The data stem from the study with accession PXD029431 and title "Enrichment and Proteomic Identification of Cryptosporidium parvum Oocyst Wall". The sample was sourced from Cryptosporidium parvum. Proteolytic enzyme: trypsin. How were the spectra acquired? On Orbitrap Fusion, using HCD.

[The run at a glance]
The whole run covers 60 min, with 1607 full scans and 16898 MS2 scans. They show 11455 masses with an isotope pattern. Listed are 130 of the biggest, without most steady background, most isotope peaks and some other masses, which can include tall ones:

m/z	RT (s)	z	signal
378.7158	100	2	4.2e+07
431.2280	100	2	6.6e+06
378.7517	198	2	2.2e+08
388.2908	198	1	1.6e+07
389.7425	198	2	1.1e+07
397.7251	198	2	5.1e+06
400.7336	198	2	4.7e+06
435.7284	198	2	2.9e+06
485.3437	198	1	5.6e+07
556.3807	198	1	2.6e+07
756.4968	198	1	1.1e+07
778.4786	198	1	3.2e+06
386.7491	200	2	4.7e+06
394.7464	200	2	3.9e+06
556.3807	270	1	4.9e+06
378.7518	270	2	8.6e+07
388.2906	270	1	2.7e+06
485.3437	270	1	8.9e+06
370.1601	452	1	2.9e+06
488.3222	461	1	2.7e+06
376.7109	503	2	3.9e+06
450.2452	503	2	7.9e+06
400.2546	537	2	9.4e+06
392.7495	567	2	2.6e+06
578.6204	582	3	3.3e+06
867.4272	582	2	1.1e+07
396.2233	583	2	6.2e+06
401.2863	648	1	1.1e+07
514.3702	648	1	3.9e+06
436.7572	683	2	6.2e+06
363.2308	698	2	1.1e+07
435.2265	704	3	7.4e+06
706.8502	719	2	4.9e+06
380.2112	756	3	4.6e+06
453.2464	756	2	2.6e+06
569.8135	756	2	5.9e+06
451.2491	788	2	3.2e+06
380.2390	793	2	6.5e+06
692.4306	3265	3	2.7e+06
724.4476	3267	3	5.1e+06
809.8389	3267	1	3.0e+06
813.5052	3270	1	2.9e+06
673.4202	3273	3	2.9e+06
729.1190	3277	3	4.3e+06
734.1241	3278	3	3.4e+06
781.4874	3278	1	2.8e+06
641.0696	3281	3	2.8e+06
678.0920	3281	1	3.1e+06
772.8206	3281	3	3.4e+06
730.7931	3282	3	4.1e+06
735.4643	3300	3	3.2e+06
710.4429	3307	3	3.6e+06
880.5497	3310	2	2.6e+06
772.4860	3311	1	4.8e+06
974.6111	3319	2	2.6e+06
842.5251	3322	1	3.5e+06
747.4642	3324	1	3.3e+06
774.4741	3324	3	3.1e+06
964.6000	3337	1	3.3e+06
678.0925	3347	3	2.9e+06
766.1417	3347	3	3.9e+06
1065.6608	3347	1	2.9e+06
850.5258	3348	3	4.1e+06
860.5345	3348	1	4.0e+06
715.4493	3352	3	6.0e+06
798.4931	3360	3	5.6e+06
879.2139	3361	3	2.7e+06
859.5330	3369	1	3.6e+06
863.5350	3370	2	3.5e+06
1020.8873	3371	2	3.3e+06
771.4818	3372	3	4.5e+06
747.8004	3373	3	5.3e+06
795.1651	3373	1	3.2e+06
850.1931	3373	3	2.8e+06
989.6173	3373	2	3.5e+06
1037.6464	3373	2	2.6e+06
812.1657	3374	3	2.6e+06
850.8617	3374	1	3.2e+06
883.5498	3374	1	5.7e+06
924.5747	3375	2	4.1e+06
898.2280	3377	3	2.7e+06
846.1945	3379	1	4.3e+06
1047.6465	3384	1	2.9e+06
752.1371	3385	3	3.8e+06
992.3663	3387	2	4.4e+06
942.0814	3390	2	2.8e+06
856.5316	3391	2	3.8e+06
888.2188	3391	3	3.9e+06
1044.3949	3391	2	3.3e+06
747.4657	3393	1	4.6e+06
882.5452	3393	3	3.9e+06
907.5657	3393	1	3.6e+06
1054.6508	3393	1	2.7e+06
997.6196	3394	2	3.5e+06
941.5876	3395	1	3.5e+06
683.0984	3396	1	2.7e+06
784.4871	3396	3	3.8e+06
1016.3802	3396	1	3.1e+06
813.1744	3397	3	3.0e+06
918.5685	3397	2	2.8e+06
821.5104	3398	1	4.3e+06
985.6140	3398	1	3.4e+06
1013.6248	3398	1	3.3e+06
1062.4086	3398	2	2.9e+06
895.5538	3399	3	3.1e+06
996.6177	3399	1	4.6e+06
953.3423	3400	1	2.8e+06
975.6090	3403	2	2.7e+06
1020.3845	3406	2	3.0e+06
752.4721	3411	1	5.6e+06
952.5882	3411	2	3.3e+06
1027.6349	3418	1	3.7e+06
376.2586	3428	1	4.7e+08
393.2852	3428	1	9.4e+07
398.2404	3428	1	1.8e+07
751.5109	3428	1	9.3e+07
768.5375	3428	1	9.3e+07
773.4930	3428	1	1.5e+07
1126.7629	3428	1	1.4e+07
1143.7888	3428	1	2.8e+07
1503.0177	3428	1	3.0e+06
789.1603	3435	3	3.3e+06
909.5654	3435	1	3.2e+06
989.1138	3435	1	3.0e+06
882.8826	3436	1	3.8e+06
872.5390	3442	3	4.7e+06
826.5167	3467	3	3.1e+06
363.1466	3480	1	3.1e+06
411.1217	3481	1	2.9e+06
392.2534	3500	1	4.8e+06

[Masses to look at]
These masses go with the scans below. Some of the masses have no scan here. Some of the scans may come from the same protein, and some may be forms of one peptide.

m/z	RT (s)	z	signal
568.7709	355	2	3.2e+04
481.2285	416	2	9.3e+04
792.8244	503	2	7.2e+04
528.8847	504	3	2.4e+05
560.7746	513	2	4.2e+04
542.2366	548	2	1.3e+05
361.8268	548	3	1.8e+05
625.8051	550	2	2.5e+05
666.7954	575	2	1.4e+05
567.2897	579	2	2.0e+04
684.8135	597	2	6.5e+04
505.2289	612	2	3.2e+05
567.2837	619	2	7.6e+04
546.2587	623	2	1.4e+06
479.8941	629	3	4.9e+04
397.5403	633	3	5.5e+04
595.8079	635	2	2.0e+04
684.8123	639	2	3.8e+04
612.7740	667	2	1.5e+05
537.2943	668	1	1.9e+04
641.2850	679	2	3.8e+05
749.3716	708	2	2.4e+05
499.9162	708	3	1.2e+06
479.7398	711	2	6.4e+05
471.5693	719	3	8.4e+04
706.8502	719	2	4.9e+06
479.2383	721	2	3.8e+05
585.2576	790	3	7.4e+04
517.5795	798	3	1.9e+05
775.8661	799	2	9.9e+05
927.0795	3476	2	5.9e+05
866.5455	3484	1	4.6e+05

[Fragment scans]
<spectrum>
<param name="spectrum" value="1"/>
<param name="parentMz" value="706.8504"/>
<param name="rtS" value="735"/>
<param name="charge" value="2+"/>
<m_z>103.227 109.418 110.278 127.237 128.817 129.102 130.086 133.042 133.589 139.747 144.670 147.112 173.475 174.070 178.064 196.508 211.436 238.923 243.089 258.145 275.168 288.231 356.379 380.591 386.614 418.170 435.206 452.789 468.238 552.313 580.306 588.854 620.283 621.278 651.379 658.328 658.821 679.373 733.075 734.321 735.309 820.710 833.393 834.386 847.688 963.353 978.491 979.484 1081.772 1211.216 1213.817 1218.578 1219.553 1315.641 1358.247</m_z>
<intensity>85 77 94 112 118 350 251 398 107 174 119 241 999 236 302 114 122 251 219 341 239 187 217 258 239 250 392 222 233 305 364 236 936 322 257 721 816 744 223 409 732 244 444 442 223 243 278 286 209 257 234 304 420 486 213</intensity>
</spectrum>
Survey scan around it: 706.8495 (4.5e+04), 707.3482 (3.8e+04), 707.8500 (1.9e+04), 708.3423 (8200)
Assigned peaks:
y1 +K	147.112
y2 +Q	275.168
y3 +C[+57.0215]	435.206
y5 +GQ	620.283
y6 +N	734.321
y7 +V	833.393
y11	1218.578
y12 +P	1315.641
y12++	658.328
b6	580.306
b7 +V	679.373
b10 +NGQ	978.491
y1-H2O	129.102
y1-NH3	130.086
y2-NH3	258.145
y3-NH3	418.170
a6	552.313
a7	651.379
Imm-C(cam)	133.042
Interpretation: PPGTNLVNGQC[+57.0215]QK, probability 0.99
Protein: Oocyst EB module wall protein (1MB.208, A0A7G2HKJ3)

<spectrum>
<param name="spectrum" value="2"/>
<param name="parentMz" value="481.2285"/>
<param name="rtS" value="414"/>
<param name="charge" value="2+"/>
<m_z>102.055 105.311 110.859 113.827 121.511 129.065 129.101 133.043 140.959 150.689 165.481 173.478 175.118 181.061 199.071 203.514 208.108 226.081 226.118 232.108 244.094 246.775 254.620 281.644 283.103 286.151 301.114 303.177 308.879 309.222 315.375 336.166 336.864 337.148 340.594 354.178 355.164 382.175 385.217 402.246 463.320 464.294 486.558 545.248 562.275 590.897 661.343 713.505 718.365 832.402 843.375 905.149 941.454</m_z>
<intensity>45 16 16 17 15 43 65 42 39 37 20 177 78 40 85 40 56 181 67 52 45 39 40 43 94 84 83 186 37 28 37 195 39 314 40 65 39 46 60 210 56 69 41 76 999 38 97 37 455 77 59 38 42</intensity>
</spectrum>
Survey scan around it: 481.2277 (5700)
Assigned peaks:
y1 +R	175.118
y2 +Q	303.177
y3 +V	402.246
y4 +C[+57.0215]	562.275
y4++	281.644
y5 +V	661.343
y6 +G	718.365
y7 +N	832.402
b2 +EN	244.094
b3 +G	301.114
y2-NH3	286.151
y3-NH3	385.217
y4-NH3	545.248
b2-H2O	226.081
b3-H2O	283.103
b4-H2O	382.175
a1	102.055
Imm-C(cam)	133.043
Interpretation: ENGVC[+57.0215]VQR, probability 0.99
Protein: Oocyst EB module wall protein (1MB.208, A0A7G2HKJ3)

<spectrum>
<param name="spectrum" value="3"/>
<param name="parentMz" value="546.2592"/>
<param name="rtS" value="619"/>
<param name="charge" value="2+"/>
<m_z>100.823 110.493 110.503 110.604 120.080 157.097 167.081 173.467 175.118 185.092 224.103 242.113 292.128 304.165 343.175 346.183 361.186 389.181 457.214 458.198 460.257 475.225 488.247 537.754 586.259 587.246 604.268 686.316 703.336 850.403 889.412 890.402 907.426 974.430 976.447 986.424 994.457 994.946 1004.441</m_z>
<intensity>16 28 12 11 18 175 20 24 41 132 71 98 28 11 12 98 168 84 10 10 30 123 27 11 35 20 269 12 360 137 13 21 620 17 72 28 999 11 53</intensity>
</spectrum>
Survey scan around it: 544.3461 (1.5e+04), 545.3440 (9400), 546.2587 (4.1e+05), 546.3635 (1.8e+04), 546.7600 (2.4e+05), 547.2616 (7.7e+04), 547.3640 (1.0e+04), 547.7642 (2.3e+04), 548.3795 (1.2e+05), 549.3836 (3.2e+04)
Assigned peaks:
y1 +R	175.118
y3 +GN	346.183
y4 +E	475.225
y5 +E	604.268
y6 +V	703.336
y7 +F	850.403
y8 +G	907.426
y9 +S	994.457
b2 +PS	185.092
b3 +G	242.113
b4 +F	389.181
b5 +V	488.247
y4-H2O	457.214
y4-NH3	458.198
y5-H2O	586.259
y5-NH3	587.246
y8-H2O	889.412
y8-NH3	890.402
y9-H2O	976.447
b2-H2O	167.081
b3-H2O	224.103
a2	157.097
a4	361.186
a5	460.257
int SGF	292.128
int GFV	304.165
Imm-F	120.080
Interpretation: PSGFVEEGNR, probability 0.99
Protein: Oocyst EB module wall protein (1MB.208, A0A7G2HKJ3)

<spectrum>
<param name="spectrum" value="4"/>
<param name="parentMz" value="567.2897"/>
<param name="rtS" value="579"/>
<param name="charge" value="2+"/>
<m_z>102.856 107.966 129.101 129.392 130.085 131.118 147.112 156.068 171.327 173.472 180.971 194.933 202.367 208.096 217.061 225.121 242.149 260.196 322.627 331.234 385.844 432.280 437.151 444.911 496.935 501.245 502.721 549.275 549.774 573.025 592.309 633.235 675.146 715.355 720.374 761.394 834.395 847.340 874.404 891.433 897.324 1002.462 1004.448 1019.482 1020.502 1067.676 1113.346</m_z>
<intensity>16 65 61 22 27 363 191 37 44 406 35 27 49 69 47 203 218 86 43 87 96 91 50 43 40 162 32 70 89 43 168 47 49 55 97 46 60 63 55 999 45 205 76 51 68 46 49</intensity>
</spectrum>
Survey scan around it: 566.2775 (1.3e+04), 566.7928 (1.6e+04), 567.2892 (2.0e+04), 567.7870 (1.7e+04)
Assigned peaks:
y1 +K	147.112
y2 +L	260.196
y3 +A	331.234
y4 +T	432.280
y5 +C[+57.0215]	592.309
y6 +Q	720.374
y8 +GN	891.433
y9 +Q	1019.482
b2 +LQ	242.149
y1-H2O	129.101
y1-NH3	130.085
y8-NH3	874.404
y9-NH3	1002.462
y9-H2O++	501.245
b2-NH3	225.121
Interpretation: LQGNQC[+57.0215]TALK with an M+1 precursor, probability 0.90
Protein: Oocyst EB module wall protein (1MB.208, A0A7G2HKJ3)

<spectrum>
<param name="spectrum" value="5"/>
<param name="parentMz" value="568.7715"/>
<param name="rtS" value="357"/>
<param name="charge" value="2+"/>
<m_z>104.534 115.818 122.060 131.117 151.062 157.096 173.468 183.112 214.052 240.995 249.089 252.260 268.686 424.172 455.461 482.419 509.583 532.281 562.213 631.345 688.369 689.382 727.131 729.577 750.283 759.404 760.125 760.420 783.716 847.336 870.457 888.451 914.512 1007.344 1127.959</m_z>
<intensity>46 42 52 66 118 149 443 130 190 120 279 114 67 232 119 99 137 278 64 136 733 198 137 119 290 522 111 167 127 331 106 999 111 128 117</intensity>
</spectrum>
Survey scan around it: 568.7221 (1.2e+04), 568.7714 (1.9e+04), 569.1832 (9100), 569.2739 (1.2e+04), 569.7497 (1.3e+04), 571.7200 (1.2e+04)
Assigned peaks:
y5	532.281
y6 +V	631.345
y7 +G	688.369
y8 +A	759.404
y9 +E	888.451
b2 +TM[+15.9949]	249.089
int GV	157.096
Interpretation: TM[+15.9949]EAGVAQGTR, probability 0.99
Protein: Oocyst EB module wall protein (1MB.208, A0A7G2HKJ3)

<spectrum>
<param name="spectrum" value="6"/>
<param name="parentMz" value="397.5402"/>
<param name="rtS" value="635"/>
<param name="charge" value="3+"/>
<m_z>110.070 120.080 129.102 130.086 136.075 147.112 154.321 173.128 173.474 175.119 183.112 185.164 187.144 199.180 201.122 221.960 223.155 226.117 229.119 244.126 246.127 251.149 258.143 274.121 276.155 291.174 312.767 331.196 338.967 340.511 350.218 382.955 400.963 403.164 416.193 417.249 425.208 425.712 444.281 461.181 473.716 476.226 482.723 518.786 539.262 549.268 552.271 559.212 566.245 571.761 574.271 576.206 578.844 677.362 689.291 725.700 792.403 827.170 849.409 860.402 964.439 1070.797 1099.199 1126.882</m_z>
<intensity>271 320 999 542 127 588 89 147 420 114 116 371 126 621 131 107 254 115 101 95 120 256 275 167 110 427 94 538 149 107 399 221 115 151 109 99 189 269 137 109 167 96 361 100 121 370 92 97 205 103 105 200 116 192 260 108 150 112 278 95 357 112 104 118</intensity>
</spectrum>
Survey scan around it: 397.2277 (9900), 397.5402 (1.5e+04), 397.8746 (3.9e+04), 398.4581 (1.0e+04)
Assigned peaks:
y1 +K	147.112
y2 +E	276.155
y4 +C[+57.0215]I	549.268
y5 +K	677.362
y7 +GD	849.409
y7++	425.208
y8 +D	964.439
y8++	482.723
y9++ +L	539.262
y1-H2O	129.102
y1-NH3	130.086
y2-H2O	258.143
y8-H2O++	473.716
a2	199.180
int C[+57.0215]IE	403.164
int GDKC[+57.0215]	461.181
Interpretation: ILDGDKC[+57.0215]IEK, probability 0.99
Protein: Oocyst EB module wall protein (1MB.208, A0A7G2HKJ3)

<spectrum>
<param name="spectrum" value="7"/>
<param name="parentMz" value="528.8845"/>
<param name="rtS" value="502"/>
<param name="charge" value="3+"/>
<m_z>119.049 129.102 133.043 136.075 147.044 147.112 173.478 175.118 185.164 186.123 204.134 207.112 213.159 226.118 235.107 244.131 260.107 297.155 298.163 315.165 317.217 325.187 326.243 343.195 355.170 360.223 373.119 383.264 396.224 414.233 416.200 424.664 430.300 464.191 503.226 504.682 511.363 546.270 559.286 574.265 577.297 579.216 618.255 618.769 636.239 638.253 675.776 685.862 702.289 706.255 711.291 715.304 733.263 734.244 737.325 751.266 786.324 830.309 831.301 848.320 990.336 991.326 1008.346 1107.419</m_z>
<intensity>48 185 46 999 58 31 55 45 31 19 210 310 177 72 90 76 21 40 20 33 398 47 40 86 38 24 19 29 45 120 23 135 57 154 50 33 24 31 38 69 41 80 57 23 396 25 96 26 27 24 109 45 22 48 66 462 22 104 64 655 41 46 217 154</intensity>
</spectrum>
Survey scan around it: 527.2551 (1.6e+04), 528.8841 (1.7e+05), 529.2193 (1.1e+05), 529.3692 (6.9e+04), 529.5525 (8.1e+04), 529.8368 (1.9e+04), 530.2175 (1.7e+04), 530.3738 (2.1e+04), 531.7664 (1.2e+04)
Assigned peaks:
y1 +R	175.118
y3 +C[+57.0215]E	464.191
y4 +D	579.216
y5 +G	636.239
y6 +N[+0.9840]	751.266
y7 +P	848.320
y7++	424.664
y8 +C[+57.0215]	1008.346
y8++	504.682
y9 +V	1107.419
y10++ +K	618.255
y11++ +D	675.776
y12++ +A	711.291
b2 +YA	235.107
b5 +DKV	577.297
b6 +C[+57.0215]	737.325
y6-H2O	733.263
y6-NH3	734.244
y7-H2O	830.309
y7-NH3	831.301
y8-H2O	990.336
y8-NH3	991.326
y12-H2O++	702.289
b5-H2O	559.286
a2	207.112
int DK	244.131
int VC[+57.0215]	260.107
int ADK	315.165
int DKV	343.195
int C[+57.0215]PN[+0.9840]	373.119
int ADKV	414.233
int DKVC[+57.0215]	503.226
Imm-C(cam)	133.043
Imm-Y	136.075
Interpretation: YADKVC[+57.0215]PN[+0.9840]GDC[+57.0215]ER, probability 0.99
Protein: Oocyst EB module wall protein (1MB.208, A0A7G2HKJ3)

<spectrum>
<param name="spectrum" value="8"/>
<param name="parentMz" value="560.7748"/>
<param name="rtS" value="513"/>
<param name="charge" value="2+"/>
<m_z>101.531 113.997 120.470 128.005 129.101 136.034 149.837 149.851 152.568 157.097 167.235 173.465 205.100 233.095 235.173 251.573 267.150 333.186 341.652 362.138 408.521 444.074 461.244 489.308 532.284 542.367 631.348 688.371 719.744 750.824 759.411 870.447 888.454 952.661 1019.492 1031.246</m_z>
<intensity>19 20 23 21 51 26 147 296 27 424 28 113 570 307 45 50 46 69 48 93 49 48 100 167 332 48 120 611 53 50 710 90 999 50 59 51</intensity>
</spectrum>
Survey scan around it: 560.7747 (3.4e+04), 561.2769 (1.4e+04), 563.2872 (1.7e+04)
Against scan 5, the neutral mass is about 15.99 Da lighter. The peaks in common include scan 5's y5, y6, y7, y8 and y9. Shifted by that mass: scan 5's b2 to 233.095.
Assigned peaks:
y3 +GTR	333.186
y4 +Q	461.244
y5 +A	532.284
y6 +V	631.348
y7 +G	688.371
y8 +A	759.411
y9 +E	888.454
y10 +M	1019.492
b2 +TM	233.095
b3 +E	362.138
y9-H2O	870.447
a2	205.100
int GV-CO	129.101
int GV	157.097
Interpretation: TMEAGVAQGTR, probability 0.99
Protein: Oocyst EB module wall protein (1MB.208, A0A7G2HKJ3)

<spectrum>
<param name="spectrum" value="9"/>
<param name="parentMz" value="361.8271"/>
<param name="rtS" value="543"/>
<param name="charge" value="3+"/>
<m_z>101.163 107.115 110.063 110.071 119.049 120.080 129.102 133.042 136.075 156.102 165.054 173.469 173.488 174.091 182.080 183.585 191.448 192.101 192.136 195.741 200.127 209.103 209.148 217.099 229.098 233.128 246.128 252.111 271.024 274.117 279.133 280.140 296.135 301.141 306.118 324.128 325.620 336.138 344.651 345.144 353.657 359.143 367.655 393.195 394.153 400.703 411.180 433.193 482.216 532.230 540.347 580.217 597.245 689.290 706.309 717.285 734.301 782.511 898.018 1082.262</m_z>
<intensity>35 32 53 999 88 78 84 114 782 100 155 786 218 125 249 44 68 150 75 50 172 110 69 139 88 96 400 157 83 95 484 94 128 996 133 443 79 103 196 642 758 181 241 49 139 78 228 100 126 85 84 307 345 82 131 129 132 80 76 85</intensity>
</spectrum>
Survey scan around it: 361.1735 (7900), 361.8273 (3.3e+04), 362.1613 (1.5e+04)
Assigned peaks:
y1 +Y	182.080
y2 +P	279.133
b3 +C[+57.0215]IH	411.180
b4 +A	482.216
b5 +D	597.245
b6 +H	734.301
b6++	367.655
a1	133.042
a2	246.128
a6	706.309
int HAD	324.128
Imm-H	110.071
Imm-Y	136.075
Interpretation: C[+57.0215]IHADHAPY, probability 0.99
Protein: Oocyst EB module wall protein (1MB.208, A0A7G2HKJ3)

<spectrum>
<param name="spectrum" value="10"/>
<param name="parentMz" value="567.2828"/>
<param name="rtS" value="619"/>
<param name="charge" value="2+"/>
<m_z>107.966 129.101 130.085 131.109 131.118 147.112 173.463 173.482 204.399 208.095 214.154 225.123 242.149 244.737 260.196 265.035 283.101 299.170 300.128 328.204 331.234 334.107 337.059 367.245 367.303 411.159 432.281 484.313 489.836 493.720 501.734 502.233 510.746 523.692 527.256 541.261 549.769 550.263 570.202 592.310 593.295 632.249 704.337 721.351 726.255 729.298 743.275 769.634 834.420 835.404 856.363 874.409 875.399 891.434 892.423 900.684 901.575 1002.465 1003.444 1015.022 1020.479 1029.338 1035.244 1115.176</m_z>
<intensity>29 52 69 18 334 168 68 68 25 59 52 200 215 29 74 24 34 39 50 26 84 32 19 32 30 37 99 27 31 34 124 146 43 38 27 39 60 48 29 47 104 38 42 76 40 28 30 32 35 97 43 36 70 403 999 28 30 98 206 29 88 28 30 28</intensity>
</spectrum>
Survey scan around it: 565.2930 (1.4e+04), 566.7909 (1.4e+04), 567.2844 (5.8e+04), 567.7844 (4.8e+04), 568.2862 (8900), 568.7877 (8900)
Assigned peaks:
y1 +K	147.112
y2 +L	260.196
y3 +A	331.234
y4 +T	432.281
y5 +C[+57.0215]	592.310
y6 +Q[+0.9840]	721.351
y7 +N	835.404
y8 +G	892.423
y9 +Q	1020.479
y9++	510.746
b2 +LQ	242.149
b3 +G	299.170
y1-H2O	129.101
y1-NH3	130.085
y6-NH3	704.337
y8-H2O	874.409
y8-NH3	875.399
y9-H2O	1002.465
y9-NH3	1003.444
y9-H2O++	501.734
y9-NH3++	502.233
b2-NH3	225.123
b8-H2O	856.363
a2	214.154
int QGN	300.128
Interpretation: LQGNQ[+0.9840]C[+57.0215]TALK, probability 0.98
Protein: Oocyst EB module wall protein (1MB.208, A0A7G2HKJ3)

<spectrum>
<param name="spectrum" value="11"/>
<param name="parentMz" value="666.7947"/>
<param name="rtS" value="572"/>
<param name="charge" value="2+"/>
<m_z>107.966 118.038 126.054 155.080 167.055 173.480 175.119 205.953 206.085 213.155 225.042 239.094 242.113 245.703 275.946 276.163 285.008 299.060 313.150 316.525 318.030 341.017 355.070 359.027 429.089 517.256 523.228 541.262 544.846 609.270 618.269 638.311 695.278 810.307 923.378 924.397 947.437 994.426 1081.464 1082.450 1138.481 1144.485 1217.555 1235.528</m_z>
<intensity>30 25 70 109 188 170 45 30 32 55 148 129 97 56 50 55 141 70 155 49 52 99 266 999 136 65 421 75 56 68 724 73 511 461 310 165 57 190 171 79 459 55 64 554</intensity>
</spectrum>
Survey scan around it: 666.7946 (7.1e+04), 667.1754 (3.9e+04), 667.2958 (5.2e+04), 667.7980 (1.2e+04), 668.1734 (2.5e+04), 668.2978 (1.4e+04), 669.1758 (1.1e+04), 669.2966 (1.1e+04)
Assigned peaks:
y1 +R	175.119
y2 +T	276.163
y4 +SC[+57.0215]	523.228
y6 +GD	695.278
y7 +D	810.307
y8 +L	923.378
y9 +A	994.426
y10 +S	1081.464
y11 +G	1138.481
y12 +P	1235.528
y12++	618.269
b7	638.311
y12-H2O++	609.270
int PG	155.080
int PGS	242.113
int PGSA	313.150
int PGSALD	541.262
Interpretation: PPGSALDGDSC[+57.0215]TR, probability 0.99
Protein: Oocyst EB module wall protein (1MB.208, A0A7G2HKJ3)

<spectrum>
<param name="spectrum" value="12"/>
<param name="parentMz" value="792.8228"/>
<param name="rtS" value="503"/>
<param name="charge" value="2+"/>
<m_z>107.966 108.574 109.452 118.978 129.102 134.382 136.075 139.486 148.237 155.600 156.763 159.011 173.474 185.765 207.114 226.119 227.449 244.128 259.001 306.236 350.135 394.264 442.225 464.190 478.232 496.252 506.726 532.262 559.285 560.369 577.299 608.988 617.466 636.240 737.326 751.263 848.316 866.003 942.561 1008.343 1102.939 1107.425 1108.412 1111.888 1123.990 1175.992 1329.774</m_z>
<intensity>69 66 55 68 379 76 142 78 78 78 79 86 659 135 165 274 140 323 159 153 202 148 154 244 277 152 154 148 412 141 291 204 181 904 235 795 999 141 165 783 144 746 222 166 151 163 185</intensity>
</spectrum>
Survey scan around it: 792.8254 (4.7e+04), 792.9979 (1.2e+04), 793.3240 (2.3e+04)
Same neutral mass as scan 7, at another charge and at about the same time. The peaks in common include that scan's b5, b6, y3, y5, y6, y7, y8 and y9.
Assigned peaks:
y3 +C[+57.0215]ER	464.190
y5 +GD	636.240
y6 +N[+0.9840]	751.263
y7 +P	848.316
y8 +C[+57.0215]	1008.343
y9 +V	1107.425
b3 +YAD	350.135
b4 +K	478.232
b5 +V	577.299
b6 +C[+57.0215]	737.326
b5-H2O	559.285
a2	207.114
int DK	244.128
Imm-Y	136.075
Interpretation: YADKVC[+57.0215]PN[+0.9840]GDC[+57.0215]ER, probability 0.99
Protein: Oocyst EB module wall protein (1MB.208, A0A7G2HKJ3)

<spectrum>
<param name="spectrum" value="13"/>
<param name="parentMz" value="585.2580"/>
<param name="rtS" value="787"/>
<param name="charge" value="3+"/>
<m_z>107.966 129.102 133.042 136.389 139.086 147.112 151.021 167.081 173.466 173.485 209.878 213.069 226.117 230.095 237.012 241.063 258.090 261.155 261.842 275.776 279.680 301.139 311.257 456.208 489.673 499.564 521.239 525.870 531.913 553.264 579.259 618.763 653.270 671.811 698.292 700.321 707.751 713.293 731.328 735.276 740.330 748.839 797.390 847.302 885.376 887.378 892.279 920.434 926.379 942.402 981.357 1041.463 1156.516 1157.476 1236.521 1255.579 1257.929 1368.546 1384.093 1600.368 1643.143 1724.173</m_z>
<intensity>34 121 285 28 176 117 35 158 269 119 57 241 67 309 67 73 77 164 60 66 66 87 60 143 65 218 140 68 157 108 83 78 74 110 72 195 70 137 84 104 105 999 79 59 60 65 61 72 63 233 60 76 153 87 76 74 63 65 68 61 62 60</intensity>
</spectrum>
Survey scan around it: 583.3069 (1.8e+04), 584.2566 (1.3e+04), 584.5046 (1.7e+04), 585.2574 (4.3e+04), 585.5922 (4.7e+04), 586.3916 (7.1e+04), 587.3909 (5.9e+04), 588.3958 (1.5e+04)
Assigned peaks: -
Interpretation: unidentified

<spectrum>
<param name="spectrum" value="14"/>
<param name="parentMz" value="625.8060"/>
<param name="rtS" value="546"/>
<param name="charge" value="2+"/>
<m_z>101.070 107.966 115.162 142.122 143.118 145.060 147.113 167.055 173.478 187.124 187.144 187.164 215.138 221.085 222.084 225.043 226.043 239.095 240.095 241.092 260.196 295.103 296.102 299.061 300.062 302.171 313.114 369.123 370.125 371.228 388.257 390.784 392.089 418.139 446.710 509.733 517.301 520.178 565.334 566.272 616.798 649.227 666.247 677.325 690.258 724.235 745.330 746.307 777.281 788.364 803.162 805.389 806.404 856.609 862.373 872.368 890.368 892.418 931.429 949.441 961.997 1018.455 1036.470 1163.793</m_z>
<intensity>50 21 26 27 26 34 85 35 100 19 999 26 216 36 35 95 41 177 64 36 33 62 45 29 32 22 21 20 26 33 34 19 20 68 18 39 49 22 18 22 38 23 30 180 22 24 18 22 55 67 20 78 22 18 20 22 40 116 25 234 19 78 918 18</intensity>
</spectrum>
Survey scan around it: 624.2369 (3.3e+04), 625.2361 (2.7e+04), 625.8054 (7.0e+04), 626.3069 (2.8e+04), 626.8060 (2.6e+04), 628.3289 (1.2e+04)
Assigned peaks:
y1 +K	147.113
y2 +I	260.196
y3 +Q	388.257
y4 +E	517.301
y5 +C[+57.0215]	677.325
y6 +Q	805.389
y7 +S	892.418
y7++	446.710
y8 +G	949.441
y9 +S	1036.470
b2 +TL	215.138
b3 +S	302.171
y3-NH3	371.228
y6-NH3	788.364
y8-H2O	931.429
y9-H2O	1018.455
y9-H2O++	509.733
y10-H2O++	566.272
a2	187.144
prec-H2O++	616.798
int SG	145.060
int QC[+57.0215]E	418.139
Imm-Q	101.070
Interpretation: TLSGSQC[+57.0215]EQIK, probability 0.99
Protein: Oocyst EB module wall protein (1MB.208, A0A7G2HKJ3)

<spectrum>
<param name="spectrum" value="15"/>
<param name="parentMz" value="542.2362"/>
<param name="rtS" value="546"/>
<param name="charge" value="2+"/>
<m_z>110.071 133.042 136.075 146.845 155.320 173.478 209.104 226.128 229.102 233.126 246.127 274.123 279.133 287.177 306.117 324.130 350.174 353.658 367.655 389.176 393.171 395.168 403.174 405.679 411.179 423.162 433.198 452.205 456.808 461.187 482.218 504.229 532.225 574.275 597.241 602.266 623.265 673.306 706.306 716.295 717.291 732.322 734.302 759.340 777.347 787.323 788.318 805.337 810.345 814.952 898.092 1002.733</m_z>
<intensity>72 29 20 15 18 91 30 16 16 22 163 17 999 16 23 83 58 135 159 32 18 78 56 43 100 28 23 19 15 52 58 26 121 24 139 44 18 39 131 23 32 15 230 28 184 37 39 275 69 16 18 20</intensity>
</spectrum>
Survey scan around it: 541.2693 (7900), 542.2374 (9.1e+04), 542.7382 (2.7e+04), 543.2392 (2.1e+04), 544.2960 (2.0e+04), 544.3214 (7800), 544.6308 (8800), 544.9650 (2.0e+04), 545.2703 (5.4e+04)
Same neutral mass as scan 9, in a different charge state and at about the same time. The peaks in common include scan 9's b3, b4, b5, b6, b6++ and y2.
Assigned peaks:
y2 +PY	279.133
y3 +A	350.174
y5 +DH	602.266
y7 +HA	810.345
y7++	405.679
b2 +C[+57.0215]I	274.123
b3 +H	411.179
b4 +A	482.218
b5 +D	597.241
b6 +H	734.302
b6++	367.655
b7 +A	805.337
b7++	403.174
b3-H2O	393.171
b6-H2O	716.295
b7-H2O	787.323
a1	133.042
a2	246.127
a6	706.306
a7	777.347
int HA	209.104
int HAD	324.130
int ADHA	395.168
int HADH	461.187
Imm-H	110.071
Imm-Y	136.075
Interpretation: C[+57.0215]IHADHAPY, probability 0.99
Protein: Oocyst EB module wall protein (1MB.208, A0A7G2HKJ3)

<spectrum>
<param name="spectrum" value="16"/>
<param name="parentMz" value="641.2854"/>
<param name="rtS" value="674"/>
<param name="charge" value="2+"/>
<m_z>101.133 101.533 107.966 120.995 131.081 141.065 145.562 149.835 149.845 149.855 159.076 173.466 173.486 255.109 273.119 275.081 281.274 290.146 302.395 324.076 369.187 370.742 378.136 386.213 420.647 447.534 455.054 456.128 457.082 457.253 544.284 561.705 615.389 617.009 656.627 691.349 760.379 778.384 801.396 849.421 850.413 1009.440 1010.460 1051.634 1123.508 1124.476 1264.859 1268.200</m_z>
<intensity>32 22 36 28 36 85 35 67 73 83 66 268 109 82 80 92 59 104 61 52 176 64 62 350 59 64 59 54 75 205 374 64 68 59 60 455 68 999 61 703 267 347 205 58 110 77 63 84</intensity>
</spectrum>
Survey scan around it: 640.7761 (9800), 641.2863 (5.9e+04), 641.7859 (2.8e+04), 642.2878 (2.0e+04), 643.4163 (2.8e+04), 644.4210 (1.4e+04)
Assigned peaks:
y3 +PNR	386.213
y4 +A	457.253
y5 +S	544.284
y6 +F	691.349
y7 +S	778.384
y8 +A	849.421
y9 +C[+57.0215]	1009.440
y10 +N	1123.508
b2 +GT	159.076
b3 +N	273.119
y3-NH3	369.187
y7-H2O	760.379
b2-H2O	141.065
b3-H2O	255.109
a2	131.081
int NC[+57.0215]	275.081
Interpretation: GTNC[+57.0215]ASFSAPNR, probability 0.99
Protein: Oocyst EB module wall protein (1MB.208, A0A7G2HKJ3)

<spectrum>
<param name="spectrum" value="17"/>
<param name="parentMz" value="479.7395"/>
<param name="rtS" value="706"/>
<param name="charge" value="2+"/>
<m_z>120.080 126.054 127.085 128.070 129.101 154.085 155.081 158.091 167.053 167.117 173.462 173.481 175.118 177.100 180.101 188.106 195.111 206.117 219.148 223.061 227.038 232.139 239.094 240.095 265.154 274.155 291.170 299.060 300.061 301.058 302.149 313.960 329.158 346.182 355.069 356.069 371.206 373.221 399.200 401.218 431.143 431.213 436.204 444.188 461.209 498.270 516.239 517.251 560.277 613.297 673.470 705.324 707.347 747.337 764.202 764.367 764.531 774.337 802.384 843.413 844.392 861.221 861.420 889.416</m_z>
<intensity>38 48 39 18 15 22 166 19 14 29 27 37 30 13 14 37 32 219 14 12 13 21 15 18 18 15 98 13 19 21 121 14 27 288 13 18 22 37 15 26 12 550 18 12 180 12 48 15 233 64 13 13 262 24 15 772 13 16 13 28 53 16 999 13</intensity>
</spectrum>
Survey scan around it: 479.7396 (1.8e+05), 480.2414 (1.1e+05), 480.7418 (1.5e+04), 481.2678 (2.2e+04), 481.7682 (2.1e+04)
Assigned peaks:
y1 +R	175.118
y2 +G	232.139
y3 +N	346.182
y4 +D	461.209
y5 +V	560.277
y6 +F	707.347
y7 +G	764.367
y8 +P	861.420
y8++	431.213
b2 +PP	195.111
b4 +GF	399.200
b5 +V	498.270
b6 +D	613.297
y1-NH3	158.091
y3-NH3	329.158
y4-NH3	444.188
y7-NH3	747.337
y8-H2O	843.413
y8-NH3	844.392
b2-H2O	177.100
a2	167.117
a4	371.206
int PG-CO	127.085
int PG	155.081
int PGF	302.149
int PGFV	401.218
Imm-F	120.080
Interpretation: PPGFVDNGR, probability 0.99
Protein: Oocyst EB module wall protein (1MB.208, A0A7G2HKJ3)

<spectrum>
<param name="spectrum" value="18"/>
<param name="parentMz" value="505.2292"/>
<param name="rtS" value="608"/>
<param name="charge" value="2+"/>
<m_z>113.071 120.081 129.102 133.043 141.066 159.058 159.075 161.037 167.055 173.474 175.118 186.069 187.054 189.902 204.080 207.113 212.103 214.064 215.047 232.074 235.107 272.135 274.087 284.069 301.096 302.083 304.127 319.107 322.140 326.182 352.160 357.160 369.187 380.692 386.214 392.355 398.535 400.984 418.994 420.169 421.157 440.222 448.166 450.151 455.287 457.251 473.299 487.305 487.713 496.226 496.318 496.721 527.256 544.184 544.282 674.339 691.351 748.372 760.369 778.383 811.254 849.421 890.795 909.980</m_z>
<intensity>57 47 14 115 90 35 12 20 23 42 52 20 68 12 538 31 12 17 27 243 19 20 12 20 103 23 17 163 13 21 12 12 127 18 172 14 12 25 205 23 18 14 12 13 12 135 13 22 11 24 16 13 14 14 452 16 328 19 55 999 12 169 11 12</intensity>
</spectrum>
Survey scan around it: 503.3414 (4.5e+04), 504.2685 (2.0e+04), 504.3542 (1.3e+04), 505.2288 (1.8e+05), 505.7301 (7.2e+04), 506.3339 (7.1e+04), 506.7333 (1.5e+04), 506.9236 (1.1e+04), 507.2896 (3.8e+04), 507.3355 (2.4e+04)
Compared with scan 16, this peptide measures about 272.11 Da lighter. The peaks in common include scan 16's y3, y4, y5, y6, y7 and y8.
Assigned peaks:
y1 +R	175.118
y3 +PN	386.214
y4 +A	457.251
y5 +S	544.282
y6 +F	691.351
y7 +S	778.383
y8 +A	849.421
b2 +C[+57.0215]A	232.074
b3 +S	319.107
y2-NH3	272.135
y3-NH3	369.187
y4-NH3	440.222
y5-NH3	527.256
y7-H2O	760.369
y7-H2O++	380.692
b2-H2O	214.064
b3-H2O	301.096
b4-H2O	448.166
a1	133.043
a2	204.080
prec-H2O++	496.226
int AS-H2O	141.066
int AS	159.075
int SF-CO	207.113
int PN	212.103
int SF	235.107
int SFS-H2O	304.127
int SFS	322.140
Imm-F	120.081
Interpretation: C[+57.0215]ASFSAPNR, probability 0.99
Protein: Oocyst EB module wall protein (1MB.208, A0A7G2HKJ3)

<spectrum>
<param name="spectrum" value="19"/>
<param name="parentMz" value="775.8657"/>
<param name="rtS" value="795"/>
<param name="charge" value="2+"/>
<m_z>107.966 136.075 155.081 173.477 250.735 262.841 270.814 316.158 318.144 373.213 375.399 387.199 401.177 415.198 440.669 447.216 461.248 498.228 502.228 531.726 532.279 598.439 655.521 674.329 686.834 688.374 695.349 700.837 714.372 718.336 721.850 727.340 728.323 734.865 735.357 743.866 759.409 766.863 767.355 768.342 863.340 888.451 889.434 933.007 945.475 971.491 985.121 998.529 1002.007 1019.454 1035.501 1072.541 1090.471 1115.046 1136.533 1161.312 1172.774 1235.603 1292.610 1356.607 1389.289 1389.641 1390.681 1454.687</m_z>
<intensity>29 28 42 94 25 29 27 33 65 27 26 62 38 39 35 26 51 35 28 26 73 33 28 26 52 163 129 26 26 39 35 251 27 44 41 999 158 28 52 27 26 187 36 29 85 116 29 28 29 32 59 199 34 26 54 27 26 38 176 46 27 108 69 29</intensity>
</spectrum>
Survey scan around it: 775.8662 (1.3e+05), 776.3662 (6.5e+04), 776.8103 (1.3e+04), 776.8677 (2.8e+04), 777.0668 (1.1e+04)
Relative to scan 5, the neutral mass is about 414.19 Da heavier. Recurring here: that scan's y5, y7, y8 and y9.
Assigned peaks:
y4	461.248
y5 +A	532.279
y7 +GV	688.374
y8 +A	759.409
y9 +E	888.451
y10 +M[+15.9949]	1035.501
y11 +T	1136.533
y13 +GY	1356.607
y14++ +P	727.340
b4	415.198
b10	1019.454
b11 +A	1090.471
y3-NH3	316.158
y10-CH4SO	971.491
y11-CH4SO	1072.541
y12-CH4SO	1235.603
y14-H2O++	718.336
b5-H2O	498.228
b7-CH4SO	728.323
a4	387.199
prec-CH4SO++	743.866
prec-H2O++	766.863
prec-NH3++	767.355
int PGY	318.144
Imm-Y	136.075
Interpretation: PPGYTM[+15.9949]EAGVAQGTR, probability 0.99
Protein: Oocyst EB module wall protein (1MB.208, A0A7G2HKJ3)

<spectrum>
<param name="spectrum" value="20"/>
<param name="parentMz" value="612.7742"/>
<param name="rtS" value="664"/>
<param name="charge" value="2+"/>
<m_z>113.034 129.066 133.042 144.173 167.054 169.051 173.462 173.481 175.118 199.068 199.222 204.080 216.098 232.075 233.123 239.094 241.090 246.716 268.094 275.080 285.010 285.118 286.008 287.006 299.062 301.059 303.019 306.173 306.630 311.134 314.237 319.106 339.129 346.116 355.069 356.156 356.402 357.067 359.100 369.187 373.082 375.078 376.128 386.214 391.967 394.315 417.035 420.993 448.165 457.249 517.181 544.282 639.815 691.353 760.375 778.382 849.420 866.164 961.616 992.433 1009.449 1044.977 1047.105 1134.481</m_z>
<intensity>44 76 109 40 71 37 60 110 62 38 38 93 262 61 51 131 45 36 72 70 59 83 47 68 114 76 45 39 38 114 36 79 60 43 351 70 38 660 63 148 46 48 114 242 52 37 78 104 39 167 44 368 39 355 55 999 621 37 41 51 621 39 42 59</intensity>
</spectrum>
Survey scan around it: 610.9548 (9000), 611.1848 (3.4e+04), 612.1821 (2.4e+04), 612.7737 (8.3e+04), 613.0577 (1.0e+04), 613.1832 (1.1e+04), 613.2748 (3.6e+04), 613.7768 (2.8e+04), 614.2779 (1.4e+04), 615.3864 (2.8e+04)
Compared with scan 16, this peptide measures about 57.02 Da lighter. The peaks in common include scan 16's y3, y4, y5, y6, y7, y8 and y9. Shifted by that mass: that scan's b3 to 216.098 (b2 here).
Assigned peaks:
y1 +R	175.118
y3 +PN	386.214
y4 +A	457.249
y5 +S	544.282
y6 +F	691.353
y7 +S	778.382
y8 +A	849.420
y9 +C[+57.0215]	1009.449
b2 +TN	216.098
b3 +C[+57.0215]	376.128
y3-NH3	369.187
y7-H2O	760.375
b2-NH3	199.068
b3-NH3	359.100
int C[+57.0215]A-CO	204.080
int C[+57.0215]A	232.075
int NC[+57.0215]	275.080
int C[+57.0215]AS	319.106
int NC[+57.0215]A	346.116
Imm-C(cam)	133.042
Interpretation: TNC[+57.0215]ASFSAPNR, probability 0.99
Protein: Oocyst EB module wall protein (1MB.208, A0A7G2HKJ3)

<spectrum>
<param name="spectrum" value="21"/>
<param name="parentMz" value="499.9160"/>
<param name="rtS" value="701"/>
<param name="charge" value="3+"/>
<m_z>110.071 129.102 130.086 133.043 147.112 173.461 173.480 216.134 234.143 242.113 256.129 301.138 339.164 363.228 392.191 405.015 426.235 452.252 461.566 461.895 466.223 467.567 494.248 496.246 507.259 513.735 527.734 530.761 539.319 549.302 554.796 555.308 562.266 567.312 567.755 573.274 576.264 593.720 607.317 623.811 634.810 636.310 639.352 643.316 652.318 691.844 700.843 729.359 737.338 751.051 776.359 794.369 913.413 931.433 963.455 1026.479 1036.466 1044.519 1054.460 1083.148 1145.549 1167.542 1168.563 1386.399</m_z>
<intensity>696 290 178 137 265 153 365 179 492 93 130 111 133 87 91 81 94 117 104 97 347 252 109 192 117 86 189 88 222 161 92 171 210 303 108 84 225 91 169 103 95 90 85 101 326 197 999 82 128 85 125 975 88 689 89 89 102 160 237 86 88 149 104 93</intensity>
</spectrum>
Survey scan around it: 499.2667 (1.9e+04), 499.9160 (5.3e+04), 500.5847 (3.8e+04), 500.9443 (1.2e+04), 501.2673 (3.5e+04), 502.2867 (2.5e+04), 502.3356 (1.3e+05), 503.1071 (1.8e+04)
Assigned peaks:
y1 +K	147.112
y2 +S	234.143
y4 +C[+57.0215]I	507.259
y5 +E	636.310
y6 +T	737.338
y7 +G	794.369
y8 +H	931.433
y8++	466.223
y9 +L	1044.519
y10 +T	1145.549
y10++	573.274
y11++ +T	623.811
y12++ +G	652.318
y13++ +P	700.843
y13+++	467.567
b6	567.312
b10++	496.246
b11++ +C[+57.0215]	576.264
y1-H2O	129.102
y1-NH3	130.086
y2-H2O	216.134
y7-H2O	776.359
y8-H2O	913.413
y12-H2O++	643.316
y13-H2O++	691.844
b6-H2O	549.302
a6	539.319
prec-NH3+++	494.248
int PGT	256.129
int PGTTLH	607.317
Imm-H	110.071
Imm-C(cam)	133.043
Interpretation: PPGTTLHGTEC[+57.0215]ISK, probability 0.99
Protein: Oocyst EB module wall protein (1MB.208, A0A7G2HKJ3)

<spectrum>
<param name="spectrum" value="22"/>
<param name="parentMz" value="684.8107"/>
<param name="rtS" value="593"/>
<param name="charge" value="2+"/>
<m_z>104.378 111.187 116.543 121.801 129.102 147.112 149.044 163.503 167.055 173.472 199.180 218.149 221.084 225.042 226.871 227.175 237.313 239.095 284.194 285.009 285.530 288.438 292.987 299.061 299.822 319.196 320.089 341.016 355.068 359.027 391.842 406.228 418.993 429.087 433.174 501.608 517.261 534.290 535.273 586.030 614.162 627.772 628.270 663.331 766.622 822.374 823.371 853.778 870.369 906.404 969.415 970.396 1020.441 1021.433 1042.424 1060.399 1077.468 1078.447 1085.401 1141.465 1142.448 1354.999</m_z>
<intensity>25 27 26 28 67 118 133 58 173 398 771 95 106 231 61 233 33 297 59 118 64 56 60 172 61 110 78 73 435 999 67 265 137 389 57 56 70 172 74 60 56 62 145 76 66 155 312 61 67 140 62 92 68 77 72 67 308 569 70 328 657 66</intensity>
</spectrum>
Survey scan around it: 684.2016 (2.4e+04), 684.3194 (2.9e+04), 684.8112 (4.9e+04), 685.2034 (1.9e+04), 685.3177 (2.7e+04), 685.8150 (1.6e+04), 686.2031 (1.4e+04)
Assigned peaks:
y1 +K	147.112
y2 +A	218.149
y3 +T	319.196
y4 +S	406.228
y5 +Q	534.290
y6 +Q[+0.9840]	663.331
y7 +C[+57.0215]	823.371
y8 +M[+15.9949]	970.396
y10 +GD	1142.448
y11++ +L	628.270
b2 +LL	227.175
b3 +G	284.194
y1-H2O	129.102
y5-NH3	517.261
y10-CH4SO	1078.447
a2	199.180
int GDM[+15.9949]	320.089
int LGDM[+15.9949]	433.174
Interpretation: LLGDM[+15.9949]C[+57.0215]Q[+0.9840]QSTAK, probability 0.60 or LLGDM[+15.9949]C[+57.0215]QQ[+0.9840]STAK, probability 0.35
Localization is not certain.
Protein: Oocyst EB module wall protein (1MB.208, A0A7G2HKJ3)

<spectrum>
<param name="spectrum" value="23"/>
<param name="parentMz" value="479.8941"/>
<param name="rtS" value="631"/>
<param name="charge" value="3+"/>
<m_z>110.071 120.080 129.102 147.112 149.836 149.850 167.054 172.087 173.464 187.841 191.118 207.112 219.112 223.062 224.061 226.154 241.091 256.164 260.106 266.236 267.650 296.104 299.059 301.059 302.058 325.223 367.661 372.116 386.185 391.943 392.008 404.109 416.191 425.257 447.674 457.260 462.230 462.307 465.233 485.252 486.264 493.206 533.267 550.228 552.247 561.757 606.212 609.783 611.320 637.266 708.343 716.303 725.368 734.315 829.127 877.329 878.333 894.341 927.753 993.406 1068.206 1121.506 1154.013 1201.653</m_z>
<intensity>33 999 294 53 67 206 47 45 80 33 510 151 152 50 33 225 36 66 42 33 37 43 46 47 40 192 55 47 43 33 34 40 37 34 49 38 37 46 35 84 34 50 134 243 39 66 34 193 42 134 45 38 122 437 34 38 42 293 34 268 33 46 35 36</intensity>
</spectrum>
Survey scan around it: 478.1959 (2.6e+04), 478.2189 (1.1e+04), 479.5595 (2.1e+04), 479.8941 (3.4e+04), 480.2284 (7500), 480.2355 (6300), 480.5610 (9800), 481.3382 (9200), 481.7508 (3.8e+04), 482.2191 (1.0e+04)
Assigned peaks:
y1 +K	147.112
y4 +GC[+57.0215]E	493.206
y5 +G	550.228
y6 +S	637.266
y7 +P	734.315
y7++	367.661
y8 +C[+57.0215]	894.341
y8++	447.674
y9 +V	993.406
y10 +K	1121.506
y11++ +P	609.783
b2 +FA	219.112
y1-H2O	129.102
y7-H2O	716.303
y10-H2O++	552.247
a2	191.118
int PK	226.154
int VC[+57.0215]	260.106
int PKV	325.223
int PKVC[+57.0215]	485.252
Imm-F	120.080
Interpretation: FAPKVC[+57.0215]PSGGC[+57.0215]EK with an M+1 precursor, probability 0.99
Protein: Oocyst EB module wall protein (1MB.208, A0A7G2HKJ3)

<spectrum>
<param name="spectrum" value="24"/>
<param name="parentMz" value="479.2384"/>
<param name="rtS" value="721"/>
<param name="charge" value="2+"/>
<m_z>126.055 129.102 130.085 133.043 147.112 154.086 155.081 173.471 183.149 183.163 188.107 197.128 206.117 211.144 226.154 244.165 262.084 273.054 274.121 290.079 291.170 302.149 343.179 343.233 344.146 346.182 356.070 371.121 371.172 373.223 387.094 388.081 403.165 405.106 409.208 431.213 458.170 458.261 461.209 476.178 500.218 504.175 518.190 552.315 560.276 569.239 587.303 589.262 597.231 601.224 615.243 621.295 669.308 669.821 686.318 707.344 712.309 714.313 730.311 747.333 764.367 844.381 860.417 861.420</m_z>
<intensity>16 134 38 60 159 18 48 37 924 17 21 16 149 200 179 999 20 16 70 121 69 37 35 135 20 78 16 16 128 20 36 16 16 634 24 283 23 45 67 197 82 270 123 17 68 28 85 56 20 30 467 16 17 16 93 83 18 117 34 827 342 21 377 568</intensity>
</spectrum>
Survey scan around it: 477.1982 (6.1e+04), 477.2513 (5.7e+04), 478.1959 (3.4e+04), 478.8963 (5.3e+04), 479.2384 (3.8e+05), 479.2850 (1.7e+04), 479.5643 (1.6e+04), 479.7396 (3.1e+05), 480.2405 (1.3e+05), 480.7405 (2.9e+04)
Assigned peaks:
y1 +K	147.112
y2 +P	244.165
y3 +V	343.233
y4 +D	458.261
y5 +E	587.303
y6 +C[+57.0215]	747.333
y7 +I	860.417
b2 +PI	211.144
b3 +C[+57.0215]	371.172
b4 +E	500.218
b5 +D	615.243
b6 +V	714.313
y1-H2O	129.102
y1-NH3	130.085
y2-H2O	226.154
y6-NH3	730.311
b5-H2O	597.231
a2	183.149
a3	343.179
a6	686.318
int VP	197.128
int C[+57.0215]E-CO	262.084
int IC[+57.0215]	274.121
int C[+57.0215]E	290.079
int EDV	344.146
int C[+57.0215]ED-H2O	387.094
int IC[+57.0215]E	403.165
int C[+57.0215]ED	405.106
int C[+57.0215]EDV	504.175
int IC[+57.0215]ED	518.190
Imm-C(cam)	133.043
Interpretation: PIC[+57.0215]EDVPK, probability 0.99
Protein: Oocyst EB module wall protein (1MB.208, A0A7G2HKJ3)

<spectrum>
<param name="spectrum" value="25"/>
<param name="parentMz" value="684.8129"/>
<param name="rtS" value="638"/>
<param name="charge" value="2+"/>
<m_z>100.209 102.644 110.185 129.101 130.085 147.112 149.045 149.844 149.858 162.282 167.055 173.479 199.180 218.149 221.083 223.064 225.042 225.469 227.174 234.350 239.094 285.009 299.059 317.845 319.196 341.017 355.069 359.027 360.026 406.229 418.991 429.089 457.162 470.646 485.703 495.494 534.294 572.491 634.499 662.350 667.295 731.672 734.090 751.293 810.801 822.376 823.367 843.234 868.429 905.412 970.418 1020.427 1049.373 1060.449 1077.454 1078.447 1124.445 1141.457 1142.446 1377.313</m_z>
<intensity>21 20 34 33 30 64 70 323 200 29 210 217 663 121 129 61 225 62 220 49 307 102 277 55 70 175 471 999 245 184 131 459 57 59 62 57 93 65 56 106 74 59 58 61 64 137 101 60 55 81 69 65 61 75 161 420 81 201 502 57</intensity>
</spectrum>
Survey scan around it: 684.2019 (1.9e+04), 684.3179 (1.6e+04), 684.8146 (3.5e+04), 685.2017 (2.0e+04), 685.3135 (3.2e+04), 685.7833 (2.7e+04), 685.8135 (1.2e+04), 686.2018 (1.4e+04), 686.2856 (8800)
Assigned peaks:
y1 +K	147.112
y2 +A	218.149
y3 +T	319.196
y4 +S	406.229
y6 +QQ	662.350
y7 +C[+57.0215]	822.376
y10 +GDM[+15.9949]	1141.457
b2 +LL	227.174
y1-H2O	129.101
y1-NH3	130.085
y8-CH4SO	905.412
y10-CH4SO	1077.454
a2	199.180
Interpretation: LLGDM[+15.9949]C[+57.0215]QQSTAK with an M+1 precursor, probability 0.35 or LLGDM[+15.9949]C[+57.0215]Q[+0.9840]QSTAK, probability 0.35
The 1 Da shift has two readings: isotope or deamidation.
Protein: Oocyst EB module wall protein (1MB.208, A0A7G2HKJ3), if the peptide is right

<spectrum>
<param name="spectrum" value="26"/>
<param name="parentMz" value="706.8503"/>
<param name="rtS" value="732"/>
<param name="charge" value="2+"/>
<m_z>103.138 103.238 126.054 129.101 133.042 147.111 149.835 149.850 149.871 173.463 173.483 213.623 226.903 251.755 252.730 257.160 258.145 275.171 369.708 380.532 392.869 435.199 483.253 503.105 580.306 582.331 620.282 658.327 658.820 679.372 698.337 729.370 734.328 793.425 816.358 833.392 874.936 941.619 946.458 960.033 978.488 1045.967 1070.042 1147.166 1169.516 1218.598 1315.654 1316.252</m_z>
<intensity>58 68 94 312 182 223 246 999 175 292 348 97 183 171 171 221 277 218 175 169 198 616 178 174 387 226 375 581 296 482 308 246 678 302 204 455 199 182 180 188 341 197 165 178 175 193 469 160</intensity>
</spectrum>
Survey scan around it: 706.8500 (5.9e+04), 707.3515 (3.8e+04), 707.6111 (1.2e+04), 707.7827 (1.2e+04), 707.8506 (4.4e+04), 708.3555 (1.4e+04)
The same precursor as scan 1 and at about the same time. The peaks in common include that scan's y2, y3, y5, y6, y7, y11, y12 and y12++.
Assigned peaks:
y1 +K	147.111
y2 +Q	275.171
y3 +C[+57.0215]	435.199
y5 +GQ	620.282
y6 +N	734.328
y7 +V	833.392
y11	1218.598
y12 +P	1315.654
y12++	658.327
b6	580.306
b7 +V	679.372
b8 +N	793.425
b10 +GQ	978.488
y1-H2O	129.101
y2-H2O	257.160
y2-NH3	258.145
y7-NH3	816.358
prec-NH3++	698.337
int PGTNL	483.253
Imm-C(cam)	133.042
Interpretation: PPGTNLVNGQC[+57.0215]QK, probability 0.99
Protein: Oocyst EB module wall protein (1MB.208, A0A7G2HKJ3)

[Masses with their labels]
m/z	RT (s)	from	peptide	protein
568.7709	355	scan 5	TM[+15.9949]EAGVAQGTR	1MB.208
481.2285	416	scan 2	ENGVC[+57.0215]VQR	1MB.208
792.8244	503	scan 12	YADKVC[+57.0215]PN[+0.9840]GDC[+57.0215]ER	1MB.208
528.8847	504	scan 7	YADKVC[+57.0215]PN[+0.9840]GDC[+57.0215]ER	1MB.208
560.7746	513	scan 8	TMEAGVAQGTR	1MB.208
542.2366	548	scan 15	C[+57.0215]IHADHAPY	1MB.208
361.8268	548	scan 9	C[+57.0215]IHADHAPY	1MB.208
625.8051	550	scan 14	TLSGSQC[+57.0215]EQIK	1MB.208
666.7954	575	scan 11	PPGSALDGDSC[+57.0215]TR	1MB.208
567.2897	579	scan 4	LQGNQC[+57.0215]TALK with an M+1 precursor	1MB.208
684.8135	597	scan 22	LLGDM[+15.9949]C[+57.0215]Q[+0.9840]QSTAK (site uncertain)	1MB.208
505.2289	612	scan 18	C[+57.0215]ASFSAPNR	1MB.208
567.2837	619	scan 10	LQGNQ[+0.9840]C[+57.0215]TALK	1MB.208
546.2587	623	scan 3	PSGFVEEGNR	1MB.208
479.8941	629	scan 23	FAPKVC[+57.0215]PSGGC[+57.0215]EK with an M+1 precursor	1MB.208
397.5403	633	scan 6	ILDGDKC[+57.0215]IEK	1MB.208
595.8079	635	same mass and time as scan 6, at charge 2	ILDGDKC[+57.0215]IEK	1MB.208
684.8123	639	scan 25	LLGDM[+15.9949]C[+57.0215]QQSTAK with an M+1 precursor (only a guess)	1MB.208, if the peptide is right
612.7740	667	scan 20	TNC[+57.0215]ASFSAPNR	1MB.208
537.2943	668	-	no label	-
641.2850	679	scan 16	GTNC[+57.0215]ASFSAPNR	1MB.208
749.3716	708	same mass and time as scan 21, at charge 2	PPGTTLHGTEC[+57.0215]ISK	1MB.208
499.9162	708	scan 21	PPGTTLHGTEC[+57.0215]ISK	1MB.208
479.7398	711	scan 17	PPGFVDNGR	1MB.208
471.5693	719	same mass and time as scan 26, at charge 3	PPGTNLVNGQC[+57.0215]QK	1MB.208
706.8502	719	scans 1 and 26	PPGTNLVNGQC[+57.0215]QK	1MB.208
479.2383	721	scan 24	PIC[+57.0215]EDVPK	1MB.208
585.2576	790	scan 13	no label	-
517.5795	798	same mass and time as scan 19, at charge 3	PPGYTM[+15.9949]EAGVAQGTR	1MB.208
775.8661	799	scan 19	PPGYTM[+15.9949]EAGVAQGTR	1MB.208
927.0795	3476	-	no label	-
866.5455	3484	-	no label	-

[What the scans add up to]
- Scans 1, 2, 3, 4, 5, 6, 7, 8, 9, 10, 11, 12, 14, 15, 16, 17, 18, 19, 20, 21, 22, 23, 24 and 26: 19 peptides of Oocyst EB module wall protein (1MB.208, A0A7G2HKJ3). These scans cover residues 55-62, 116-129, 137-145, 202-211, 506-518, 534-545, 552-562, 576-585, 636-648, 772-779, 961-969, 1116-1125, 1349-1360, 1416-1428, 1439-1453 and 1520-1532 of its 1623 residues. Scan 25 may belong here too.